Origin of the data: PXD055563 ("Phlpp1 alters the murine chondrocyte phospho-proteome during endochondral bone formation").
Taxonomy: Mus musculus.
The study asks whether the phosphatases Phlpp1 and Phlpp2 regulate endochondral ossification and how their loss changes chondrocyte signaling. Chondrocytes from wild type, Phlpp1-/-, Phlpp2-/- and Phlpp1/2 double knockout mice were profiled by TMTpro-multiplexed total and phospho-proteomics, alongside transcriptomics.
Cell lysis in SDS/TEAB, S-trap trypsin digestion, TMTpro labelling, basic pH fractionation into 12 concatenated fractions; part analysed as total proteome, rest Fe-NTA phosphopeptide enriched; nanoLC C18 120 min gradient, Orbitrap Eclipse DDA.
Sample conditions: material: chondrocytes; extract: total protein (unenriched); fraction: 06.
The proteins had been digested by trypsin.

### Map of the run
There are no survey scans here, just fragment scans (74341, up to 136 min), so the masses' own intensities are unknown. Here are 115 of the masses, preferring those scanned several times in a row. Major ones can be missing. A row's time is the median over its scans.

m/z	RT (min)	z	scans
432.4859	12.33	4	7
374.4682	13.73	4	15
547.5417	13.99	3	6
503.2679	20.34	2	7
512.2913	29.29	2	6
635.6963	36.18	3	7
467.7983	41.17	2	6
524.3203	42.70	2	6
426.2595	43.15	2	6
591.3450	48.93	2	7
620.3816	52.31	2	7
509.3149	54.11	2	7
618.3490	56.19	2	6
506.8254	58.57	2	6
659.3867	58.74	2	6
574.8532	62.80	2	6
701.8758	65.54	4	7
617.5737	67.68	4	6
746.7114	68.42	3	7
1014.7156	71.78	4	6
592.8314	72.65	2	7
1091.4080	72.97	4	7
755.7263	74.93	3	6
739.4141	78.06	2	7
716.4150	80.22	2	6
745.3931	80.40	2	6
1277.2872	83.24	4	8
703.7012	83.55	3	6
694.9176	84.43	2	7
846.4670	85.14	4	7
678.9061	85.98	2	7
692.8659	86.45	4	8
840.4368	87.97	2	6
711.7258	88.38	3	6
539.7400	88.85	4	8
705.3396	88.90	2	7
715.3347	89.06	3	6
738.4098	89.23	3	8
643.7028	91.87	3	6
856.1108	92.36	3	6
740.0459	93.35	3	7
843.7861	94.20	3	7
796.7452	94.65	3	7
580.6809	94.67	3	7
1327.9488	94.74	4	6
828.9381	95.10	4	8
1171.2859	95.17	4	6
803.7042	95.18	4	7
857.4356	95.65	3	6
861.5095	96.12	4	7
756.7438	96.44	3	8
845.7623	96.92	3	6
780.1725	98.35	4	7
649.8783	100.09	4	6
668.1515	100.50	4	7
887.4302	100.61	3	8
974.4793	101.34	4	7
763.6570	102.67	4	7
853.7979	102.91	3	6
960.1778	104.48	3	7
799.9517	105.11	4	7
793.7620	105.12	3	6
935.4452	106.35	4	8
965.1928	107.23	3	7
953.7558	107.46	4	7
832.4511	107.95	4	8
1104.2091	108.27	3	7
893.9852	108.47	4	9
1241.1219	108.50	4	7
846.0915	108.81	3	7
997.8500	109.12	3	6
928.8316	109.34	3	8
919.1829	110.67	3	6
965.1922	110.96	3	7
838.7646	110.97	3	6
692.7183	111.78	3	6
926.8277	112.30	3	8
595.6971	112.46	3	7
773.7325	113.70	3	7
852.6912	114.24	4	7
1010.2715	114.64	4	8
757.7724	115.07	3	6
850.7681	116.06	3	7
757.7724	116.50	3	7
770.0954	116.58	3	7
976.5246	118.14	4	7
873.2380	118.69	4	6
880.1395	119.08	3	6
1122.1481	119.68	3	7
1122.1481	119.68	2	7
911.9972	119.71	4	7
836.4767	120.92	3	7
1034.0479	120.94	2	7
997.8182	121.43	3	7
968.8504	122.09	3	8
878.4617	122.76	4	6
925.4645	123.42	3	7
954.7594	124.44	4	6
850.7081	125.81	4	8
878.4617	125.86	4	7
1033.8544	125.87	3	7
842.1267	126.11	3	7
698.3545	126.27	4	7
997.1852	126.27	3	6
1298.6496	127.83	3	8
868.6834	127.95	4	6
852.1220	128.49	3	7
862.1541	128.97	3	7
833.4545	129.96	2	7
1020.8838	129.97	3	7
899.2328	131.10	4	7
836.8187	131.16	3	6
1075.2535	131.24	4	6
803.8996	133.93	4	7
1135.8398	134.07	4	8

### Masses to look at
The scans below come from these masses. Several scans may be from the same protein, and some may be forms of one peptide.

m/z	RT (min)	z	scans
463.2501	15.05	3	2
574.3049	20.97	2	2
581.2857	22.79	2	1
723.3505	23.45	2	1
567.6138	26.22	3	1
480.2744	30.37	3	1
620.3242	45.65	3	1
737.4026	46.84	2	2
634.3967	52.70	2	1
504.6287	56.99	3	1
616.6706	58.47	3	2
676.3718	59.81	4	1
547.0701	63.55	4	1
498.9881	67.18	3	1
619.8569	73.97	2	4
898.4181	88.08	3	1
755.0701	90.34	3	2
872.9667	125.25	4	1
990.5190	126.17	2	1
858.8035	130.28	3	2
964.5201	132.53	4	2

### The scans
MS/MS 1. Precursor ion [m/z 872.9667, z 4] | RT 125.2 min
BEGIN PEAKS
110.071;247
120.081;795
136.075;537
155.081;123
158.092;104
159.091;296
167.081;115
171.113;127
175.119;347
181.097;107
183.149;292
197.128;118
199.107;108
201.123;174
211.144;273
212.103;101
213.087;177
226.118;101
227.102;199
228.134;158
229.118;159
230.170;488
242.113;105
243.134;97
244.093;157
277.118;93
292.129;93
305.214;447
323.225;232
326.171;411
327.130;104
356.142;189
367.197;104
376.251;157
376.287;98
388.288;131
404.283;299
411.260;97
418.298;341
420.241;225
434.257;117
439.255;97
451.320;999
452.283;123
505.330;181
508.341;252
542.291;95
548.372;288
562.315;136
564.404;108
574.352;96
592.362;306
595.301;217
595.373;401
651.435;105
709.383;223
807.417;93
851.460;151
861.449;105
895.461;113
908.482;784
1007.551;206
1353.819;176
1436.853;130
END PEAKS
Ions assigned: 451.320 [y1]; 120.081 [immonium F]; 908.482 [b6]; 136.075 [immonium Y]; 305.214 [cleaved tag]; 326.171 [internal PID]; 595.373 [y3]; 592.362 [b3]; 404.283 [b1]; 508.341 [y2]; 1007.551 [b7]; 505.330 [b2]; 851.460 [b5]; 376.287 [a1]; 439.255 [internal LPID]; 574.352 [b3-18]
ID: [+304.2071]-VTSMQGVINETPLPIDLYQFDDISGK[+304.2071] (fairly confident, 90%)
Protein: Teneurin-3 (Tenm3, Q9WTS6)

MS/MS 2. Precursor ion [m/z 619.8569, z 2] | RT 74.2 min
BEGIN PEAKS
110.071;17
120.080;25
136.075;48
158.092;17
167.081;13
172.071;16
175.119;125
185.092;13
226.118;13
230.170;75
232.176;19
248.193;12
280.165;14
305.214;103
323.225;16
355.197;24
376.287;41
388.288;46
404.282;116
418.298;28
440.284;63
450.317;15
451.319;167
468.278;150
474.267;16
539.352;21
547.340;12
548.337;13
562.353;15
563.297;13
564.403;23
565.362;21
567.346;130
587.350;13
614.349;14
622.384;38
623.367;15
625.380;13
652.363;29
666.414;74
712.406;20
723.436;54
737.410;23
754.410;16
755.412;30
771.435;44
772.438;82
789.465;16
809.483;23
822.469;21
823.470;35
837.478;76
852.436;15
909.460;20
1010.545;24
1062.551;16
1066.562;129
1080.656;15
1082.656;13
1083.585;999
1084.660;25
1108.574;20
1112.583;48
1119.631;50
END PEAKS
Ions assigned: 468.278 [b1]; 175.119 [y1]; 305.214 [cleaved tag]; 440.284 [a1]; 136.075 [immonium Y]; 771.435 [y7]; 652.363 [b3]; 822.469 [b5]; 158.092 [y1-17]; 754.410 [y7-17]; 474.267 [y4]; 587.350 [y5]
ID: [+304.2071]-YPSLGLER (confident, 99%)
Protein: Heterochromatin protein 1-binding protein 3 (Hp1bp3, Q3TEA8)

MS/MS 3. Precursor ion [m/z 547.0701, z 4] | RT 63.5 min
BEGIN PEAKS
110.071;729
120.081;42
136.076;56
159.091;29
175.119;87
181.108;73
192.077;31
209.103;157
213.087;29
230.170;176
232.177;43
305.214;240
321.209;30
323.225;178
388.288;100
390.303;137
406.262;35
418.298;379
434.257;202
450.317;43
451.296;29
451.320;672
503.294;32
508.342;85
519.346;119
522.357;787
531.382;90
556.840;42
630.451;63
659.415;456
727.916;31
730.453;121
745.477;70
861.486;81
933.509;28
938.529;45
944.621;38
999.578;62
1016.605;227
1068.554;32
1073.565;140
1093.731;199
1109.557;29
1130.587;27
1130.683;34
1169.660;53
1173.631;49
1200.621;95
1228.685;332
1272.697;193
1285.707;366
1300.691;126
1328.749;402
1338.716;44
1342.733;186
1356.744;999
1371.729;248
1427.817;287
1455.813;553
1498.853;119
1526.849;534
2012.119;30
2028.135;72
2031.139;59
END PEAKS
Ions assigned: 1356.744 [b10]; 522.357 [y2]; 110.071 [immonium H]; 451.320 [y1]; 1455.813 [b11]; 1526.849 [b12]; 659.415 [y3]; 1328.749 [a10]; 418.298 [b1]; 1285.707 [b9]; 1228.685 [b8]; 1427.817 [a11]; 305.214 [cleaved tag]; 1016.605 [b6]; 209.103 [internal AH]; 390.303 [a1]; 730.453 [y4]; 1498.853 [a12]; 531.382 [b2]; 181.108 [internal AH-28]; 745.477 [b4]; 630.451 [b3]; 999.578 [b6-17]; 1169.660 [y9]; 451.296 [b5^2]; 213.087 [internal DP]
ID: [+304.2071]-ILVDRDPDGAVAHAK[+304.2071] (confident, 99%)
Protein: DNA polymerase delta catalytic subunit (Pold1, P52431)

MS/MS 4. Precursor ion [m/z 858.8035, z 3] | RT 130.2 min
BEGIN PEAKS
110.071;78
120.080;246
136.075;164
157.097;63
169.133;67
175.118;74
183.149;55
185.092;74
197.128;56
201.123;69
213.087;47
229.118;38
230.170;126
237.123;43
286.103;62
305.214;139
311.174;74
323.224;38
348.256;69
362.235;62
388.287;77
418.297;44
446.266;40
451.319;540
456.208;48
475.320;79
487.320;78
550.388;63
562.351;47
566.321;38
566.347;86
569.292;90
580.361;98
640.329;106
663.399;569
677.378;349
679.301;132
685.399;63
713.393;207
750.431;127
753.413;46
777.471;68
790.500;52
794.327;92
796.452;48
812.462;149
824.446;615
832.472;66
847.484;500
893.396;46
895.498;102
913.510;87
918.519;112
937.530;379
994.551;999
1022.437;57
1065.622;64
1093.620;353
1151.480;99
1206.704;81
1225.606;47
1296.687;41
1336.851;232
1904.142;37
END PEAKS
Ions assigned: 994.551 [b7]; 824.446 [b5]; 663.399 [y3]; 451.319 [y1]; 847.484 [y5]; 937.530 [b6]; 1093.620 [b8]; 677.378 [b4]; 120.080 [immonium F]; 305.214 [cleaved tag]; 750.431 [y4]; 918.519 [y6]; 566.347 [y2]; 1206.704 [b9]; 475.320 [b2]; 185.092 [internal PS]; 201.123 [internal LS]; 1065.622 [a8]; 157.097 [internal GV]; 362.235 [b1]; 796.452 [a5]; 213.087 [internal PD]; 562.351 [b3]
ID: [+304.2071]-GLSDFLGVISDTFAPSPDK[+304.2071] (confident, 99%)
Protein: BSD domain-containing protein 1 (Bsdc1, Q80Y55)

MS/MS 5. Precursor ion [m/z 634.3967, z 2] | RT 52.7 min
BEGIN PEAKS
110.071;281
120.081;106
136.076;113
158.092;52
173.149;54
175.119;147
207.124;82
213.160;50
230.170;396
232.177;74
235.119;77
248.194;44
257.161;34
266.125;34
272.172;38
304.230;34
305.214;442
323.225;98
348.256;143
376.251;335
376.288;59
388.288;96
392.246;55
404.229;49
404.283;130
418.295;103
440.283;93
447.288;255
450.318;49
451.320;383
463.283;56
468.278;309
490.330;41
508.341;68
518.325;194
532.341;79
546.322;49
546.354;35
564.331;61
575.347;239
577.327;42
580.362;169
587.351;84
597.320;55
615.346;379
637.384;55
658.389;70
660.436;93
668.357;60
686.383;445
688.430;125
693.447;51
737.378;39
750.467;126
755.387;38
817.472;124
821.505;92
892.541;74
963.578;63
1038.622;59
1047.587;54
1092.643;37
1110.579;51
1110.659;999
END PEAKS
Ions assigned: 305.214 [cleaved tag]; 451.320 [y1]; 376.251 [b1]; 447.288 [b2]; 575.347 [b4]; 518.325 [b3]; 580.362 [y2]; 348.256 [a1]; 750.467 [y4]; 688.430 [b5]; 817.472 [b6]; 660.436 [a5]; 821.505 [y5]; 892.541 [y6]; 693.447 [y3]; 490.330 [a3]
ID: [+304.2071]-AAAGIEK[+304.2071] (confident, 99%)
Protein: Large ribosomal subunit protein uL11m (Mrpl11, Q9CQF0)

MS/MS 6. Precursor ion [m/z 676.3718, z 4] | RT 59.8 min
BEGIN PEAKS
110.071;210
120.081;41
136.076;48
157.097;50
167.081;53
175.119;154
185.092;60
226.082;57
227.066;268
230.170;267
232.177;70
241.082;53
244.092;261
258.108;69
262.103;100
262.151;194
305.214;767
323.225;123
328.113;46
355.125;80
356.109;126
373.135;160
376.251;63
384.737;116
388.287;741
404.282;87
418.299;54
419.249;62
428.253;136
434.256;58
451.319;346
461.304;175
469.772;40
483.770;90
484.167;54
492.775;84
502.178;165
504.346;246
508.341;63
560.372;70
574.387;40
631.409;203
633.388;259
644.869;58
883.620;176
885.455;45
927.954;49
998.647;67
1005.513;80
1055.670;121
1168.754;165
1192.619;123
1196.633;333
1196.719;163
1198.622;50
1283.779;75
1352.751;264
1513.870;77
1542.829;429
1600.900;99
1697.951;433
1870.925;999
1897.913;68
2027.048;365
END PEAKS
Ions assigned: 305.214 [cleaved tag]; 1697.951 [y10]; 451.319 [y1]; 227.066 [b2-18]; 633.388 [y6-18^2]; 883.620 [y2]; 1168.754 [y5]; 502.178 [b4]; 373.135 [b3]; 356.109 [b3-17]; 1055.670 [y4]; 1600.900 [y9]; 1005.513 [b6]; 355.125 [b3-18]; 1513.870 [y8]; 1283.779 [y6]; 998.647 [y3]; 484.167 [b4-18]
ID: [+42.0106]-SDQEAK[+304.2071]PSTEDLGDK[+304.2071]K[+304.2071] (confident, 99%)
Protein: Small ubiquitin-related modifier 1 (Sumo1, P63166)

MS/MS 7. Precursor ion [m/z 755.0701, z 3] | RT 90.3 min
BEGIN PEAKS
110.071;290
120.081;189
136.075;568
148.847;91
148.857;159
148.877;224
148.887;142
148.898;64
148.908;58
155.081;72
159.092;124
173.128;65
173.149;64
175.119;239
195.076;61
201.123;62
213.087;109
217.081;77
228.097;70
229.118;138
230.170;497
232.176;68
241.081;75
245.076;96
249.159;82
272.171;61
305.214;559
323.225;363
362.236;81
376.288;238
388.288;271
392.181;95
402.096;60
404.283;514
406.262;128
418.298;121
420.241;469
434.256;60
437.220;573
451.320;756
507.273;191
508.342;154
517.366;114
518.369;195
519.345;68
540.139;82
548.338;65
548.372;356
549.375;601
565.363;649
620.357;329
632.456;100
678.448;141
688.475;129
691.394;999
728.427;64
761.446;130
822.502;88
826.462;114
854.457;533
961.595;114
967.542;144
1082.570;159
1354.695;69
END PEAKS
Ions assigned: 691.394 [b4]; 451.320 [y1]; 565.363 [y2]; 136.075 [immonium Y]; 305.214 [cleaved tag]; 854.457 [b5]; 420.241 [b1]; 620.357 [b3]; 507.273 [b2]; 1082.570 [b7]; 967.542 [b6]; 678.448 [y3]; 826.462 [a5]; 392.181 [internal YLD]; 822.502 [y5]; 548.338 [y2-17]
ID: [+304.2071]-N[+0.9840]SIAYLDEETGSLNK[+304.2071] (confident, 99%)
Protein: Collagen alpha-2(I) chain (Col1a2, Q01149)

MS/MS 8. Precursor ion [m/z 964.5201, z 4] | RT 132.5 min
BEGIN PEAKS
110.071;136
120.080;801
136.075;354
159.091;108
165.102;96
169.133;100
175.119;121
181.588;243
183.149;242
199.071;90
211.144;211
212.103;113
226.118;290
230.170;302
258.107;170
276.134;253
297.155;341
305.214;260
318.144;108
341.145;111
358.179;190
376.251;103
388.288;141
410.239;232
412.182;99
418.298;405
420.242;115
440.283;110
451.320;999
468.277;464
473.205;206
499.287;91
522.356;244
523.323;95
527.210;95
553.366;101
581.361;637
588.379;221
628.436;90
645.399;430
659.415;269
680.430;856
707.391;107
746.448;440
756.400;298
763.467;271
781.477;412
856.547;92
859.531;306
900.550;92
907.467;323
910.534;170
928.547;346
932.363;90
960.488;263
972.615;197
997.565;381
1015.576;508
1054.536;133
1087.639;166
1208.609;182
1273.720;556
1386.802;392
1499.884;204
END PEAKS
Ions assigned: 451.320 [y1]; 680.430 [b3]; 120.080 [immonium F]; 581.361 [b2]; 1273.720 [y8]; 1015.576 [b6]; 468.277 [b1]; 746.448 [y4]; 645.399 [y3]; 781.477 [b4]; 1386.802 [y9]; 997.565 [b6-18]; 136.075 [immonium Y]; 928.547 [b5]; 297.155 [internal PQA]; 859.531 [y5]; 226.118 [internal PQ]; 763.467 [b4-18]; 305.214 [cleaved tag]; 183.149 [internal PL-28]; 410.239 [internal PQAI]; 588.379 [y2]; 211.144 [internal PL]; 473.205 [internal PLM[+15.9949]D]; 1499.884 [y10]; 972.615 [y6]; 358.179 [internal PLM[+15.9949]]; 910.534 [b5-18]; 1087.639 [y7]; 110.071 [immonium H]; 341.145 [internal DPQ]; 440.283 [a1]; 159.091 [immonium W]; 553.366 [a2]; 412.182 [internal DPQA]; 523.323 [internal PQAII]; 900.550 [a5]
ID: [+304.2071]-YLVTFSPLM[+15.9949]DTQDDPQAIIIWDILTGHK[+304.2071] (confident, 99%)
Protein: Eukaryotic translation initiation factor 3 subunit B (Eif3b, Q8JZQ9)

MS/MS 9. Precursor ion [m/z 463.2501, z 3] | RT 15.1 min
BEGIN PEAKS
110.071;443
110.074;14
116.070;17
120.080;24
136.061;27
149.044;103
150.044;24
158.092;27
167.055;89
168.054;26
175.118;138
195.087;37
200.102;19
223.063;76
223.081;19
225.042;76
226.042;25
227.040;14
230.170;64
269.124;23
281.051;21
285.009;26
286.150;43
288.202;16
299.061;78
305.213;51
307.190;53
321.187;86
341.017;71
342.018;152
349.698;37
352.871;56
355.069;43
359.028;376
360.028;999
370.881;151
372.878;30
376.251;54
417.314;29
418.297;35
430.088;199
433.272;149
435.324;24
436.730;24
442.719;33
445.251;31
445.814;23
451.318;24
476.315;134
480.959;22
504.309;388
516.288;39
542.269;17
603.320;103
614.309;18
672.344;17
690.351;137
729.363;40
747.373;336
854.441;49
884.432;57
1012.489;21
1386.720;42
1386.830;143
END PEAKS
Ions assigned: 110.071 [immonium H]; 504.309 [b3]; 747.373 [y8]; 433.272 [b2]; 175.118 [y1]; 690.351 [y7]; 476.315 [a3]; 603.320 [y6]; 321.187 [b4^2]; 884.432 [y9]; 376.251 [b1]; 305.213 [cleaved tag]; 854.441 [b7-18]; 286.150 [y2-17]; 729.363 [y8-18]; 516.288 [y5]; 349.698 [b5^2]; 195.087 [internal HG]; 442.719 [y9^2]; 445.251 [y4]; 158.092 [y1-17]; 436.730 [b7^2]; 1012.489 [y11]; 200.102 [internal AQ]; 672.344 [y7-18]
ID: [+304.2071]-AGAHGSSAAAQR (confident, 99%)
Protein: Formylglycine-generating enzyme (Sumf1, Q8R0F3)

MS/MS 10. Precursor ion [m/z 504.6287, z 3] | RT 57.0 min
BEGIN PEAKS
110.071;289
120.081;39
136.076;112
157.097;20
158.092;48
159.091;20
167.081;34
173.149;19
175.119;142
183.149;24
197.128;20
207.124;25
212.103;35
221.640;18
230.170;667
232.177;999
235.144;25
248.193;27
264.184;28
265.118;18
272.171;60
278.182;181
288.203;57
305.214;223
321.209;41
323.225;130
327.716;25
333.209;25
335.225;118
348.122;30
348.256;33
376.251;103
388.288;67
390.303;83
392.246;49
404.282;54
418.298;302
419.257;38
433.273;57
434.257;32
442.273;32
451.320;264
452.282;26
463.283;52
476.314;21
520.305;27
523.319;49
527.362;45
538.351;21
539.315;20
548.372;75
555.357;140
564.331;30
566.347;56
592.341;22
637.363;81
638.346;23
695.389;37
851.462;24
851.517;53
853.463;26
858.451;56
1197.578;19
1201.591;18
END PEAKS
Ions assigned: 418.298 [b1]; 110.071 [immonium H]; 451.320 [y1]; 305.214 [cleaved tag]; 278.182 [b2^2]; 555.357 [b2]; 136.076 [immonium Y]; 390.303 [a1]; 858.451 [y4]; 566.347 [y2]; 527.362 [a2]; 695.389 [y3]; 327.716 [b3^2]
ID: [+304.2071]-IHVYEDK[+304.2071] (confident, 99%)
Protein: Ankyrin repeat and LEM domain-containing protein 2 (Ankle2, Q6P1H6)

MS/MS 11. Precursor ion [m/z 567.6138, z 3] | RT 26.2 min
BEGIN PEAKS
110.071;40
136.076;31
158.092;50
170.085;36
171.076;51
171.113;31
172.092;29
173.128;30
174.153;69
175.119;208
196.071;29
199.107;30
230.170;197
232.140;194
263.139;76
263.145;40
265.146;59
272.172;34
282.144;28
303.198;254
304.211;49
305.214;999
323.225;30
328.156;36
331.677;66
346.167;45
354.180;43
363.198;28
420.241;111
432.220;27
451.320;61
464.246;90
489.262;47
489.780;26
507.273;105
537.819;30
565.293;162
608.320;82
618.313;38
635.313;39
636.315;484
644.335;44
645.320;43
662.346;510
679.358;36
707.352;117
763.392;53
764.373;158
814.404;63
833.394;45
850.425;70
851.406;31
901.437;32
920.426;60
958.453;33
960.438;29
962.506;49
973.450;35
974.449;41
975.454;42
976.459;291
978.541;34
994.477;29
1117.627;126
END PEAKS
Ions assigned: 305.214 [cleaved tag]; 662.346 [y6]; 636.315 [b3]; 175.119 [y1]; 565.293 [y5]; 764.373 [b5]; 707.352 [b4]; 420.241 [b1]; 507.273 [b2]; 464.246 [y4]; 608.320 [a3]; 850.425 [y8]; 331.677 [y6^2]; 920.426 [b7-18]; 763.392 [y7]; 158.092 [y1-17]; 489.262 [b2-18]; 833.394 [b6-18]; 644.335 [y6-18]; 645.320 [y6-17]; 679.358 [a4]; 171.113 [internal TP-28]; 851.406 [b6]; 199.107 [internal TP]; 994.477 [y10]; 363.198 [y3]
ID: [+304.2071]-DSEAGSSTPTTSTR (confident, 99%)
Protein: SWI/SNF-related matrix-associated actin-dependent regulator of chromatin subfamily A member 4 (Smarca4, Q3TKT4)

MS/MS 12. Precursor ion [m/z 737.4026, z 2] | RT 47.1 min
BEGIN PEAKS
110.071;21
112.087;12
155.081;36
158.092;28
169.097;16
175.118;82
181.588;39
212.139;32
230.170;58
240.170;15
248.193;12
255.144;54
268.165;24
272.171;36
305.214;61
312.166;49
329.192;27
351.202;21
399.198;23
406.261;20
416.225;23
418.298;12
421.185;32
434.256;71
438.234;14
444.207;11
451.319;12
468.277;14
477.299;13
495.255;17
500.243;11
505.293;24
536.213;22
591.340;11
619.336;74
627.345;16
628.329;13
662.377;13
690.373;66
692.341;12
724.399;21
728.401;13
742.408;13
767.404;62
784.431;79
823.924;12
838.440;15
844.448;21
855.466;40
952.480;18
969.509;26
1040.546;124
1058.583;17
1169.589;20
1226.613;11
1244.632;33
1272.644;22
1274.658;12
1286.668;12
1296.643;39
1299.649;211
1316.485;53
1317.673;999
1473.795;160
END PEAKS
Ions assigned: 1473.795 [p]; 1040.546 [y11]; 175.118 [y1]; 784.431 [y8]; 619.336 [b3]; 434.256 [b1]; 690.373 [b4]; 767.404 [y8-17]; 305.214 [cleaved tag]; 255.144 [y2-17]; 312.166 [y3-17]; 855.466 [y9]; 272.171 [y2]; 158.092 [y1-17]; 329.192 [y3]; 969.509 [y10]; 505.293 [b2]; 268.165 [internal PGL]; 416.225 [y4]; 399.198 [y4-17]; 844.448 [b6]; 406.261 [a1]; 952.480 [y10-17]; 1058.583 [b8]; 838.440 [y9-17]; 662.377 [a4]; 477.299 [a2]; 728.401 [p-18^2]; 112.087 [immonium R-17]; 591.340 [a3]; 500.243 [y5-17]
ID: [+304.2071]-EANAPGLTSGPR (confident, 99%)
Protein: Formylglycine-generating enzyme (Sumf1, Q8R0F3)

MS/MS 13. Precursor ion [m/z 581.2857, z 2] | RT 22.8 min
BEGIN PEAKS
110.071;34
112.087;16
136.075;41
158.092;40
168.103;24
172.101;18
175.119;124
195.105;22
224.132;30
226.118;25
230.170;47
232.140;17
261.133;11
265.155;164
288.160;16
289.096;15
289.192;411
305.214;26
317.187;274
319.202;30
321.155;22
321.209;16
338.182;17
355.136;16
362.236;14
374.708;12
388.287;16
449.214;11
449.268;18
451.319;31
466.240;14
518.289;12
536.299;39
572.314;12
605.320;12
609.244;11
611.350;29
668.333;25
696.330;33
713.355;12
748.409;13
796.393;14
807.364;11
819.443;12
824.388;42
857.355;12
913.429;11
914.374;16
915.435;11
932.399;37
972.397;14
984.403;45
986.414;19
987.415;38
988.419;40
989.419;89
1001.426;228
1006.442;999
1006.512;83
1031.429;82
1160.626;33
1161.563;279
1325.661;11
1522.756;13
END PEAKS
Ions assigned: 1161.563 [p]; 175.119 [y1]; 824.388 [b5]; 136.075 [immonium Y]; 158.092 [y1-17]; 536.299 [b3]; 696.330 [b4]; 305.214 [cleaved tag]; 668.333 [a4]; 321.155 [y2-17]; 449.268 [b2]; 338.182 [y2]; 112.087 [immonium R-17]; 466.240 [y3]; 362.236 [b1]; 796.393 [a5]; 518.289 [b3-18]; 449.214 [y3-17]; 609.244 [y4-17]; 807.364 [b5-17]
ID: [+304.2071]-GSSC[+57.0215]QYR (fairly confident, 90%)
Protein: Disintegrin and metalloproteinase domain-containing protein 15 (Adam15, O88839)

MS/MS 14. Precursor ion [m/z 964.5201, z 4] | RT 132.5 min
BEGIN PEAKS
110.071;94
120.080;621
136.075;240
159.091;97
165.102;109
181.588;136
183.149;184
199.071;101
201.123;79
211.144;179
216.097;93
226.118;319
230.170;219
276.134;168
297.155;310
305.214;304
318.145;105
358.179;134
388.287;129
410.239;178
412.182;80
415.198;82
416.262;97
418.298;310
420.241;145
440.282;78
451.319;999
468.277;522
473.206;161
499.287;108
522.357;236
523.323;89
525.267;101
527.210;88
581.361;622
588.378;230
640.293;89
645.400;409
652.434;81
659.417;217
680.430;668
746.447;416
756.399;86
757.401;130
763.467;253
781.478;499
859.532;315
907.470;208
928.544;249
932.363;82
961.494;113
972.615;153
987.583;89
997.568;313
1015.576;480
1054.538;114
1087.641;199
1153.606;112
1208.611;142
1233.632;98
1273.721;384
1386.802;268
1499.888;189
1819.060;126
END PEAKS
Same precursor as scan 8 and at about the same time. The peaks in common include scan 8's y3, y4, y5, y6, y7, y8, y9 and y10.
Ions assigned: 451.319 [y1]; 680.430 [b3]; 581.361 [b2]; 120.080 [immonium F]; 468.277 [b1]; 781.478 [b4]; 1015.576 [b6]; 746.447 [y4]; 645.400 [y3]; 1273.721 [y8]; 226.118 [internal PQ]; 859.532 [y5]; 997.568 [b6-18]; 297.155 [internal PQA]; 305.214 [cleaved tag]; 1386.802 [y9]; 763.467 [b4-18]; 928.544 [b5]; 136.075 [immonium Y]; 588.378 [y2]; 1087.641 [y7]; 1499.888 [y10]; 183.149 [internal PL-28]; 211.144 [internal PL]; 410.239 [internal PQAI]; 473.206 [internal PLM[+15.9949]D]; 972.615 [y6]; 358.179 [internal PLM[+15.9949]]; 159.091 [immonium W]; 110.071 [immonium H]; 987.583 [a6]; 523.323 [internal PQAII]; 415.198 [internal IWD]; 652.434 [a3]; 412.182 [internal DPQA]; 201.123 [internal VT]; 440.282 [a1]
ID: [+304.2071]-YLVTFSPLM[+15.9949]DTQDDPQAIIIWDILTGHK[+304.2071] (confident, 99%)
Protein: Eukaryotic translation initiation factor 3 subunit B (Eif3b, Q8JZQ9)

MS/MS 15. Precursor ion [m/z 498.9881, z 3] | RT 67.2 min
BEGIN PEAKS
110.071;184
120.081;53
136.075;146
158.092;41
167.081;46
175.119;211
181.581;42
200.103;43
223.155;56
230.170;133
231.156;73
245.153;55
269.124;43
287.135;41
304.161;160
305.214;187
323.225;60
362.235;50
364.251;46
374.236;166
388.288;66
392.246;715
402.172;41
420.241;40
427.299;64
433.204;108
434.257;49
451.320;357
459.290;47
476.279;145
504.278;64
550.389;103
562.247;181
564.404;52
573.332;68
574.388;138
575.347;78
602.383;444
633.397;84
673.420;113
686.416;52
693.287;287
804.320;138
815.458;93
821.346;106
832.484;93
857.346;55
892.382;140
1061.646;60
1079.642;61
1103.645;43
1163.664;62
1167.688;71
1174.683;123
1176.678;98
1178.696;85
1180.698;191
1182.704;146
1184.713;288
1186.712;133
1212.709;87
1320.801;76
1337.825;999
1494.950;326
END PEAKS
Ions assigned: 451.320 [y1]; 1494.950 [p]; 305.214 [cleaved tag]; 550.389 [y2]; 832.484 [b4]; 815.458 [b4-17]; 573.332 [b2-17]; 686.416 [b3-17]; 434.257 [b1]
ID: [+304.2071]-ERLELVK[+304.2071] (leaning, 65%)
Protein: Protein O-glucosyltransferase 2 (Poglut2, Q9JHP7), if the peptide is right

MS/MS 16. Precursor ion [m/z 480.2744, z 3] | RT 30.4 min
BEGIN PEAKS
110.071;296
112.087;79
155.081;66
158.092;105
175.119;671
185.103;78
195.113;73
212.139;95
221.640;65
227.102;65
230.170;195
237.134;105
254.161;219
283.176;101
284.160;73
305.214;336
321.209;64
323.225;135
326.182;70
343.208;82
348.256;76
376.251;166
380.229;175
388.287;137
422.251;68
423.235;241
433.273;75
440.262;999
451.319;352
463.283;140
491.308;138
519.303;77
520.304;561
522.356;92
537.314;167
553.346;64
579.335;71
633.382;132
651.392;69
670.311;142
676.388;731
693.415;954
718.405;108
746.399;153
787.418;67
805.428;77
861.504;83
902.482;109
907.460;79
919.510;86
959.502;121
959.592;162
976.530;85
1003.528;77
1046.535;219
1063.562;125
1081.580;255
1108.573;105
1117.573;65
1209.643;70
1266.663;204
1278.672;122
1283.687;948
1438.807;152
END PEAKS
Ions assigned: 440.262 [y4]; 693.415 [y6]; 676.388 [y6-17]; 175.119 [y1]; 520.304 [b3]; 305.214 [cleaved tag]; 423.235 [y4-17]; 1046.535 [y10-17]; 254.161 [internal PR]; 376.251 [b1]; 746.399 [b5]; 1438.807 [p]; 463.283 [b2]; 1063.562 [y10]; 959.502 [y9-17]; 902.482 [y8-17]; 718.405 [a5]; 158.092 [y1-17]; 919.510 [y8]; 976.530 [y9]; 343.208 [y3]; 112.087 [immonium R-17]; 805.428 [y7-17]; 519.303 [internal PRPPA]; 348.256 [a1]; 195.113 [internal PP]; 579.335 [y5-17]; 326.182 [y3-17]; 422.251 [y4-18]; 155.081 [internal GP]; 227.102 [internal PE]
ID: [+304.2071]-ASGPEPRPPAR (confident, 99%)
Protein: BSD domain-containing protein 1 (Bsdc1, Q80Y55)

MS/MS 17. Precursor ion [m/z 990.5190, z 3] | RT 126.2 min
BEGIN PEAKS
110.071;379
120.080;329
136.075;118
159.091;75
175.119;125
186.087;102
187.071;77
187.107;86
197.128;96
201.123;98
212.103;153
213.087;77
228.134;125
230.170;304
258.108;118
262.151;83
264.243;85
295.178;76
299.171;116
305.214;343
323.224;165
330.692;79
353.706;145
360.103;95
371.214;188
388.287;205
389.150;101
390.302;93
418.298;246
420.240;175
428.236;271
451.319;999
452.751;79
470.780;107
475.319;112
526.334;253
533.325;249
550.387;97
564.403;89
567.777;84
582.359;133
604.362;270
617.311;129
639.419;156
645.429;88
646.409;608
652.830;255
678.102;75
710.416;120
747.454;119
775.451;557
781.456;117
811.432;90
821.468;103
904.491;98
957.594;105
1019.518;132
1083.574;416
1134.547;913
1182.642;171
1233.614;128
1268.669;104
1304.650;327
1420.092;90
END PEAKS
Ions assigned: 451.319 [y1]; 1134.547 [b7]; 646.409 [b3]; 775.451 [b4]; 305.214 [cleaved tag]; 1304.650 [b9]; 533.325 [b2]; 420.240 [b1]; 582.359 [y2]; 1019.518 [b6]; 1233.614 [b8]; 710.416 [y3]; 747.454 [a4]; 781.456 [y4]; 299.171 [internal LAN]; 1268.669 [y8]; 389.150 [internal MQE]; 904.491 [b5]; 360.103 [internal EDD]
ID: [+304.2071]-DLLEEDDVALANVVMQEAQMK[+304.2071] (confident, 99%)
Protein: Condensin-2 complex subunit D3 (Ncapd3, Q6ZQK0)

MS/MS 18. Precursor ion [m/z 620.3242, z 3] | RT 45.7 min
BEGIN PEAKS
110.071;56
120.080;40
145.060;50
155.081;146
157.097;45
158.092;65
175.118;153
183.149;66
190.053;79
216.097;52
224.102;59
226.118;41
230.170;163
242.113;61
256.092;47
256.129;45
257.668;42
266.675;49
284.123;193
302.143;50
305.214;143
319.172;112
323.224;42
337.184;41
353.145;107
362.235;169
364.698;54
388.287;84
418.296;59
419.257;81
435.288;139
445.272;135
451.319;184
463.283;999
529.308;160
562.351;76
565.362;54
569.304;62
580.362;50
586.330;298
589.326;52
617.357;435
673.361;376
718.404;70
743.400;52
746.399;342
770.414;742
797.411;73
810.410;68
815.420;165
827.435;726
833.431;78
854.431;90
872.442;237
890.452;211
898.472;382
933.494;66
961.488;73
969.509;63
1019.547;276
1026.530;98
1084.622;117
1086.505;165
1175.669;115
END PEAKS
Ions assigned: 463.283 [b2]; 770.414 [y8]; 827.435 [y9]; 617.357 [b4]; 898.472 [y10]; 673.361 [y7]; 746.399 [b5]; 586.330 [y6]; 872.442 [b7-18]; 890.452 [b7]; 284.123 [internal PGE]; 362.235 [b1]; 815.420 [b6-18]; 529.308 [y5]; 175.118 [y1]; 155.081 [internal PG]; 305.214 [cleaved tag]; 435.288 [a2]; 445.272 [b2-18]; 319.172 [y3]; 1026.530 [y12]; 833.431 [b6]; 961.488 [b8]; 718.404 [a5]; 810.410 [y9-17]; 933.494 [a8]; 158.092 [y1-17]; 969.509 [y11]; 569.304 [y6-17]; 242.113 [internal GPS]; 224.102 [internal GPS-18]; 216.097 [internal SGA]; 302.143 [y3-17]; 145.060 [internal SG]; 256.129 [internal TPG]; 337.184 [y7^2]; 226.118 [internal AGP]
ID: [+304.2071]-GTPGESGAAGPSGPIGSR (confident, 99%)
Protein: Collagen alpha-2(I) chain (Col1a2, Q01149)

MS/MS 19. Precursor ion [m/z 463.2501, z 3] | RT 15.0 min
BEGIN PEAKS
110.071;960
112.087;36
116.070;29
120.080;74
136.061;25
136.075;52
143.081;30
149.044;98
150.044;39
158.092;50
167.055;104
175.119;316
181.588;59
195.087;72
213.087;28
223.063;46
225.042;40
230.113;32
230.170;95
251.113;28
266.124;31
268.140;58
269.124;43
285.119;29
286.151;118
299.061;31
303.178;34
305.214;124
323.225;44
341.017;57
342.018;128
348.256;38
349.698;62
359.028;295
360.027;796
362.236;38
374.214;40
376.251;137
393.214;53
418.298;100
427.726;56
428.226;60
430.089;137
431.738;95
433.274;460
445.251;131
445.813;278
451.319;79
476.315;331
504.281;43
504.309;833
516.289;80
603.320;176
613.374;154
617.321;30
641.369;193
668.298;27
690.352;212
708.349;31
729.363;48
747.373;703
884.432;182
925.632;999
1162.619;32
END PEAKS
The same precursor as scan 9 and at about the same time. The peaks in common include scan 9's b5^2, y1, y4, y5, y6, y7, y8 and y9.
Ions assigned: 110.071 [immonium H]; 504.309 [b3]; 747.373 [y8]; 433.274 [b2]; 476.315 [a3]; 175.119 [y1]; 690.352 [y7]; 641.369 [b4]; 884.432 [y9]; 603.320 [y6]; 613.374 [a4]; 376.251 [b1]; 445.251 [y4]; 305.214 [cleaved tag]; 286.151 [y2-17]; 516.289 [y5]; 195.087 [internal HG]; 349.698 [b5^2]; 428.226 [y4-17]; 427.726 [b7-18^2]; 393.214 [b6^2]; 158.092 [y1-17]; 729.363 [y8-18]; 374.214 [y3]; 348.256 [a1]; 112.087 [immonium R-17]; 303.178 [y2]; 230.113 [internal SAA]; 266.124 [internal GAH]; 143.081 [internal AA]
ID: [+304.2071]-AGAHGSSAAAQR (confident, 99%)
Protein: Formylglycine-generating enzyme (Sumf1, Q8R0F3)

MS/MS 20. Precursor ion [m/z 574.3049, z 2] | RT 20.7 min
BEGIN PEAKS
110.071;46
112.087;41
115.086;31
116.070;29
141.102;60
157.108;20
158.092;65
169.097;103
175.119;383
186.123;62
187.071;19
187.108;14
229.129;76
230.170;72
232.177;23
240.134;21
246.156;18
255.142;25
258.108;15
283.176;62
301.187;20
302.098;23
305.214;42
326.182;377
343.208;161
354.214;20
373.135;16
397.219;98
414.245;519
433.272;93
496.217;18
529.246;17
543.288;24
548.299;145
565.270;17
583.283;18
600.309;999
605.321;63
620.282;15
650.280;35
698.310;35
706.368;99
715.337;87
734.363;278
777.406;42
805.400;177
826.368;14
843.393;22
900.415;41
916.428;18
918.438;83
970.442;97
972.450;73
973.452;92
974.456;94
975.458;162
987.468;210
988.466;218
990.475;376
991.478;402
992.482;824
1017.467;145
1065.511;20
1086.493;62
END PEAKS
Ions assigned: 600.309 [y6]; 414.245 [y4]; 175.119 [y1]; 326.182 [y3-17]; 734.363 [b4]; 805.400 [b5]; 343.208 [y3]; 548.299 [b2]; 169.097 [internal AP]; 706.368 [a4]; 397.219 [y4-17]; 433.272 [b1]; 715.337 [y7]; 229.129 [y2-17]; 158.092 [y1-17]; 605.321 [b3]; 141.102 [internal AP-28]; 777.406 [a5]; 305.214 [cleaved tag]; 112.087 [immonium R-17]; 698.310 [y7-17]; 543.288 [y5]; 302.098 [internal DGE]; 240.134 [internal APA]; 157.108 [y1-18]; 187.071 [internal GE]; 583.283 [y6-17]; 246.156 [y2]; 373.135 [internal DGEA]; 258.108 [internal GEA]
ID: [+304.2071]-QDGEAPAR (confident, 99%)
Protein: Formylglycine-generating enzyme (Sumf1, Q8R0F3)

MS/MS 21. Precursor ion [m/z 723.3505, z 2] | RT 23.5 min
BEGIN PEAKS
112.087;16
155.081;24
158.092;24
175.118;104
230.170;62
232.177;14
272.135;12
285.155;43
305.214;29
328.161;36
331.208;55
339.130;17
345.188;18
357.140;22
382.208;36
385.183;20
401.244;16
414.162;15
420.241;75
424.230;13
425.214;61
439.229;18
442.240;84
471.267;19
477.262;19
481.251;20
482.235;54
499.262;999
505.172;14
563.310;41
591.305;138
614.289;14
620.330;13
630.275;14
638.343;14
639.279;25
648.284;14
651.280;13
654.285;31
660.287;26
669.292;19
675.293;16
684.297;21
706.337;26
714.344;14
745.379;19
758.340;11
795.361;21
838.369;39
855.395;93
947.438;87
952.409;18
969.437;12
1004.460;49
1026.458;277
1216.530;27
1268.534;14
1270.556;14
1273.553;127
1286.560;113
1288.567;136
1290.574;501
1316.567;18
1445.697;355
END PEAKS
Ions assigned: 499.262 [y5]; 1445.697 [p]; 1026.458 [y11]; 591.305 [b3]; 175.118 [y1]; 855.395 [y9]; 947.438 [b7]; 442.240 [y4]; 420.241 [b1]; 425.214 [y4-17]; 482.235 [y5-17]; 1004.460 [b8]; 563.310 [a3]; 838.369 [y9-17]; 328.161 [y3-17]; 305.214 [cleaved tag]; 155.081 [internal PG]; 158.092 [y1-17]; 357.140 [internal PGSD]; 684.297 [y7-17]; 477.262 [b2]; 745.379 [b5]; 345.188 [y3]; 952.409 [y10-17]; 112.087 [immonium R-17]; 414.162 [internal PGSDG]; 714.344 [p-18^2]; 614.289 [y6]; 424.230 [y4-18]; 969.437 [y10]; 758.340 [y8]
ID: [+304.2071]-DGNPGSDGPP[+15.9949]GR (leaning, 75%)
Protein: Collagen alpha-2(I) chain (Col1a2, Q01149), if the peptide is right

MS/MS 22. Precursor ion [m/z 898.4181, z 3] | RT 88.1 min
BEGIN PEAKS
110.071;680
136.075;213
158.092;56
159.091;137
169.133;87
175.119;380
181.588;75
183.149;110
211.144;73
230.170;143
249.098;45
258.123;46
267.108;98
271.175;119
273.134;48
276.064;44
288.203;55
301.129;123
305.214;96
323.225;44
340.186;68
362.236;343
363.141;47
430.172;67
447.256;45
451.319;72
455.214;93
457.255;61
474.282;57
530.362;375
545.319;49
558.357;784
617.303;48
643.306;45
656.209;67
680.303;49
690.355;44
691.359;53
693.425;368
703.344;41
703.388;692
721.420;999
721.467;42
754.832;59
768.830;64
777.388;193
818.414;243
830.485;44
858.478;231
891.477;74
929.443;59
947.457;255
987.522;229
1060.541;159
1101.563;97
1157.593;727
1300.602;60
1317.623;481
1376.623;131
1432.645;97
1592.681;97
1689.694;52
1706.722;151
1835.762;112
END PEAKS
Ions assigned: 721.420 [b4]; 558.357 [b3]; 1157.593 [y10]; 703.388 [y6]; 110.071 [immonium H]; 1317.623 [y11]; 175.119 [y1]; 530.362 [a3]; 693.425 [a4]; 362.236 [b1]; 947.457 [y8]; 818.414 [y7]; 858.478 [b5]; 987.522 [b6]; 136.075 [immonium Y]; 1060.541 [y9]; 1706.722 [y14]; 159.091 [immonium W]; 1376.623 [b9]; 301.129 [internal YH]; 271.175 [y2-17]; 1835.762 [y15]; 183.149 [internal PL-28]; 267.108 [internal HE]; 1592.681 [y13]; 1432.645 [y12]; 1101.563 [b7]; 305.214 [cleaved tag]; 455.214 [internal PLED]; 211.144 [internal PL]; 340.186 [internal PLE]; 430.172 [internal YHE]; 768.830 [b10^2]; 457.255 [y3-17]; 1300.602 [y11-17]; 929.443 [y8-18]; 474.282 [y3]; 158.092 [y1-17]; 288.203 [y2]; 1689.694 [y14-17]; 545.319 [y4]; 680.303 [b9-17^2]; 273.134 [internal YH-28]; 258.123 [internal AW]; 249.098 [internal HE-18]; 276.064 [internal C[+57.0215]D]; 830.485 [a5]
ID: [+304.2071]-GPVYHENC[+57.0215]DC[+57.0215]PLEDSAAWLR (confident, 99%)
Protein: Protein O-glucosyltransferase 2 (Poglut2, Q9JHP7)

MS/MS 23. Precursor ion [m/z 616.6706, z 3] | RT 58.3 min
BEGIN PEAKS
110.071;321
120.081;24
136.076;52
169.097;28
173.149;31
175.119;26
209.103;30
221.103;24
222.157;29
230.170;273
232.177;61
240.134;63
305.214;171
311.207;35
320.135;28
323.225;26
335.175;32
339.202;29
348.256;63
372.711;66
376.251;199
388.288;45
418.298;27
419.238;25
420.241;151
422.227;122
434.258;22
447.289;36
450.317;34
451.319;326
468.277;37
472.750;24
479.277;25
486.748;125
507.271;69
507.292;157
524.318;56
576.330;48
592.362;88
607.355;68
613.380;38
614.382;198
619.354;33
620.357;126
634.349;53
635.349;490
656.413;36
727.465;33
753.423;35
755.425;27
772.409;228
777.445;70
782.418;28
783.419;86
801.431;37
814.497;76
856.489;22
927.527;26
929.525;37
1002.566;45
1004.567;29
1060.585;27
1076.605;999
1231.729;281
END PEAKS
Ions assigned: 635.349 [b3]; 451.319 [y1]; 110.071 [immonium H]; 772.409 [b4]; 376.251 [b1]; 614.382 [y2]; 305.214 [cleaved tag]; 507.292 [b2]; 486.748 [b6^2]; 422.227 [b5^2]; 777.445 [y3]; 607.355 [a3]; 348.256 [a1]; 136.076 [immonium Y]; 209.103 [internal HA]
ID: [+304.2071]-AMQHAEVYYK[+304.2071] (confident, 99%)
Protein: Protein PBDC1 (Pbdc1, Q9D0B6)

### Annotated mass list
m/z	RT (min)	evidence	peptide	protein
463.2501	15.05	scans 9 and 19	[+304.2071]-AGAHGSSAAAQR	Sumf1
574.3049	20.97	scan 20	[+304.2071]-QDGEAPAR	Sumf1
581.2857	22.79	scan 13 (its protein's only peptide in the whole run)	[+304.2071]-GSSC[+57.0215]QYR	Adam15 (rests on one peptide)
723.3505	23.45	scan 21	[+304.2071]-DGNPGSDGPP[+15.9949]GR (uncertain)	Col1a2, if the peptide is right
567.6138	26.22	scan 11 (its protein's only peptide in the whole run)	[+304.2071]-DSEAGSSTPTTSTR	Smarca4 (rests on one peptide)
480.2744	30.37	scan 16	[+304.2071]-ASGPEPRPPAR	Bsdc1
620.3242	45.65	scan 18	[+304.2071]-GTPGESGAAGPSGPIGSR	Col1a2
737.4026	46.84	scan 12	[+304.2071]-EANAPGLTSGPR	Sumf1
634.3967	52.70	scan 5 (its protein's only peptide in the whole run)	[+304.2071]-AAAGIEK[+304.2071]	Mrpl11 (rests on one peptide)
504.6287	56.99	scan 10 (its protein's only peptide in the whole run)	[+304.2071]-IHVYEDK[+304.2071]	Ankle2 (rests on one peptide)
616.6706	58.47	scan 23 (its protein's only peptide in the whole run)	[+304.2071]-AMQHAEVYYK[+304.2071]	Pbdc1 (rests on one peptide)
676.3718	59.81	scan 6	[+42.0106]-SDQEAK[+304.2071]PSTEDLGDK[+304.2071]K[+304.2071]	Sumo1
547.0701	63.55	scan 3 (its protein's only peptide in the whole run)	[+304.2071]-ILVDRDPDGAVAHAK[+304.2071]	Pold1 (rests on one peptide)
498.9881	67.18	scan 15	[+304.2071]-ERLELVK[+304.2071] (uncertain)	Poglut2, if the peptide is right
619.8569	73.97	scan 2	[+304.2071]-YPSLGLER	Hp1bp3
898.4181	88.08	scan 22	[+304.2071]-GPVYHENC[+57.0215]DC[+57.0215]PLEDSAAWLR	Poglut2
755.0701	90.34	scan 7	[+304.2071]-N[+0.9840]SIAYLDEETGSLNK[+304.2071]	Col1a2
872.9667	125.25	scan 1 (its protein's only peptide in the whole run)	[+304.2071]-VTSMQGVINETPLPIDLYQFDDISGK[+304.2071]	Tenm3 (rests on one peptide)
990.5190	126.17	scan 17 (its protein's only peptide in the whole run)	[+304.2071]-DLLEEDDVALANVVMQEAQMK[+304.2071]	Ncapd3 (rests on one peptide)
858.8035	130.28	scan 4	[+304.2071]-GLSDFLGVISDTFAPSPDK[+304.2071]	Bsdc1
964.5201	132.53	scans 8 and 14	[+304.2071]-YLVTFSPLM[+15.9949]DTQDDPQAIIIWDILTGHK[+304.2071]	Eif3b

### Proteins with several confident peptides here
- Scans 4 and 16: 2 peptides of BSD domain-containing protein 1 (Bsdc1, Q80Y55). These scans cover residues 77-95 and 340-350 of its 427 residues.
- Scans 7 and 18: 2 peptides of Collagen alpha-2(I) chain (Col1a2, Q01149). These scans cover residues 598-615 and 1280-1294 of its 1372 residues. Scan 21 may belong here too.
- Scans 9, 12, 19 and 20: 3 peptides of Formylglycine-generating enzyme (Sumf1, Q8R0F3). These scans cover residues 56-67, 71-82 and 108-115 of its 372 residues.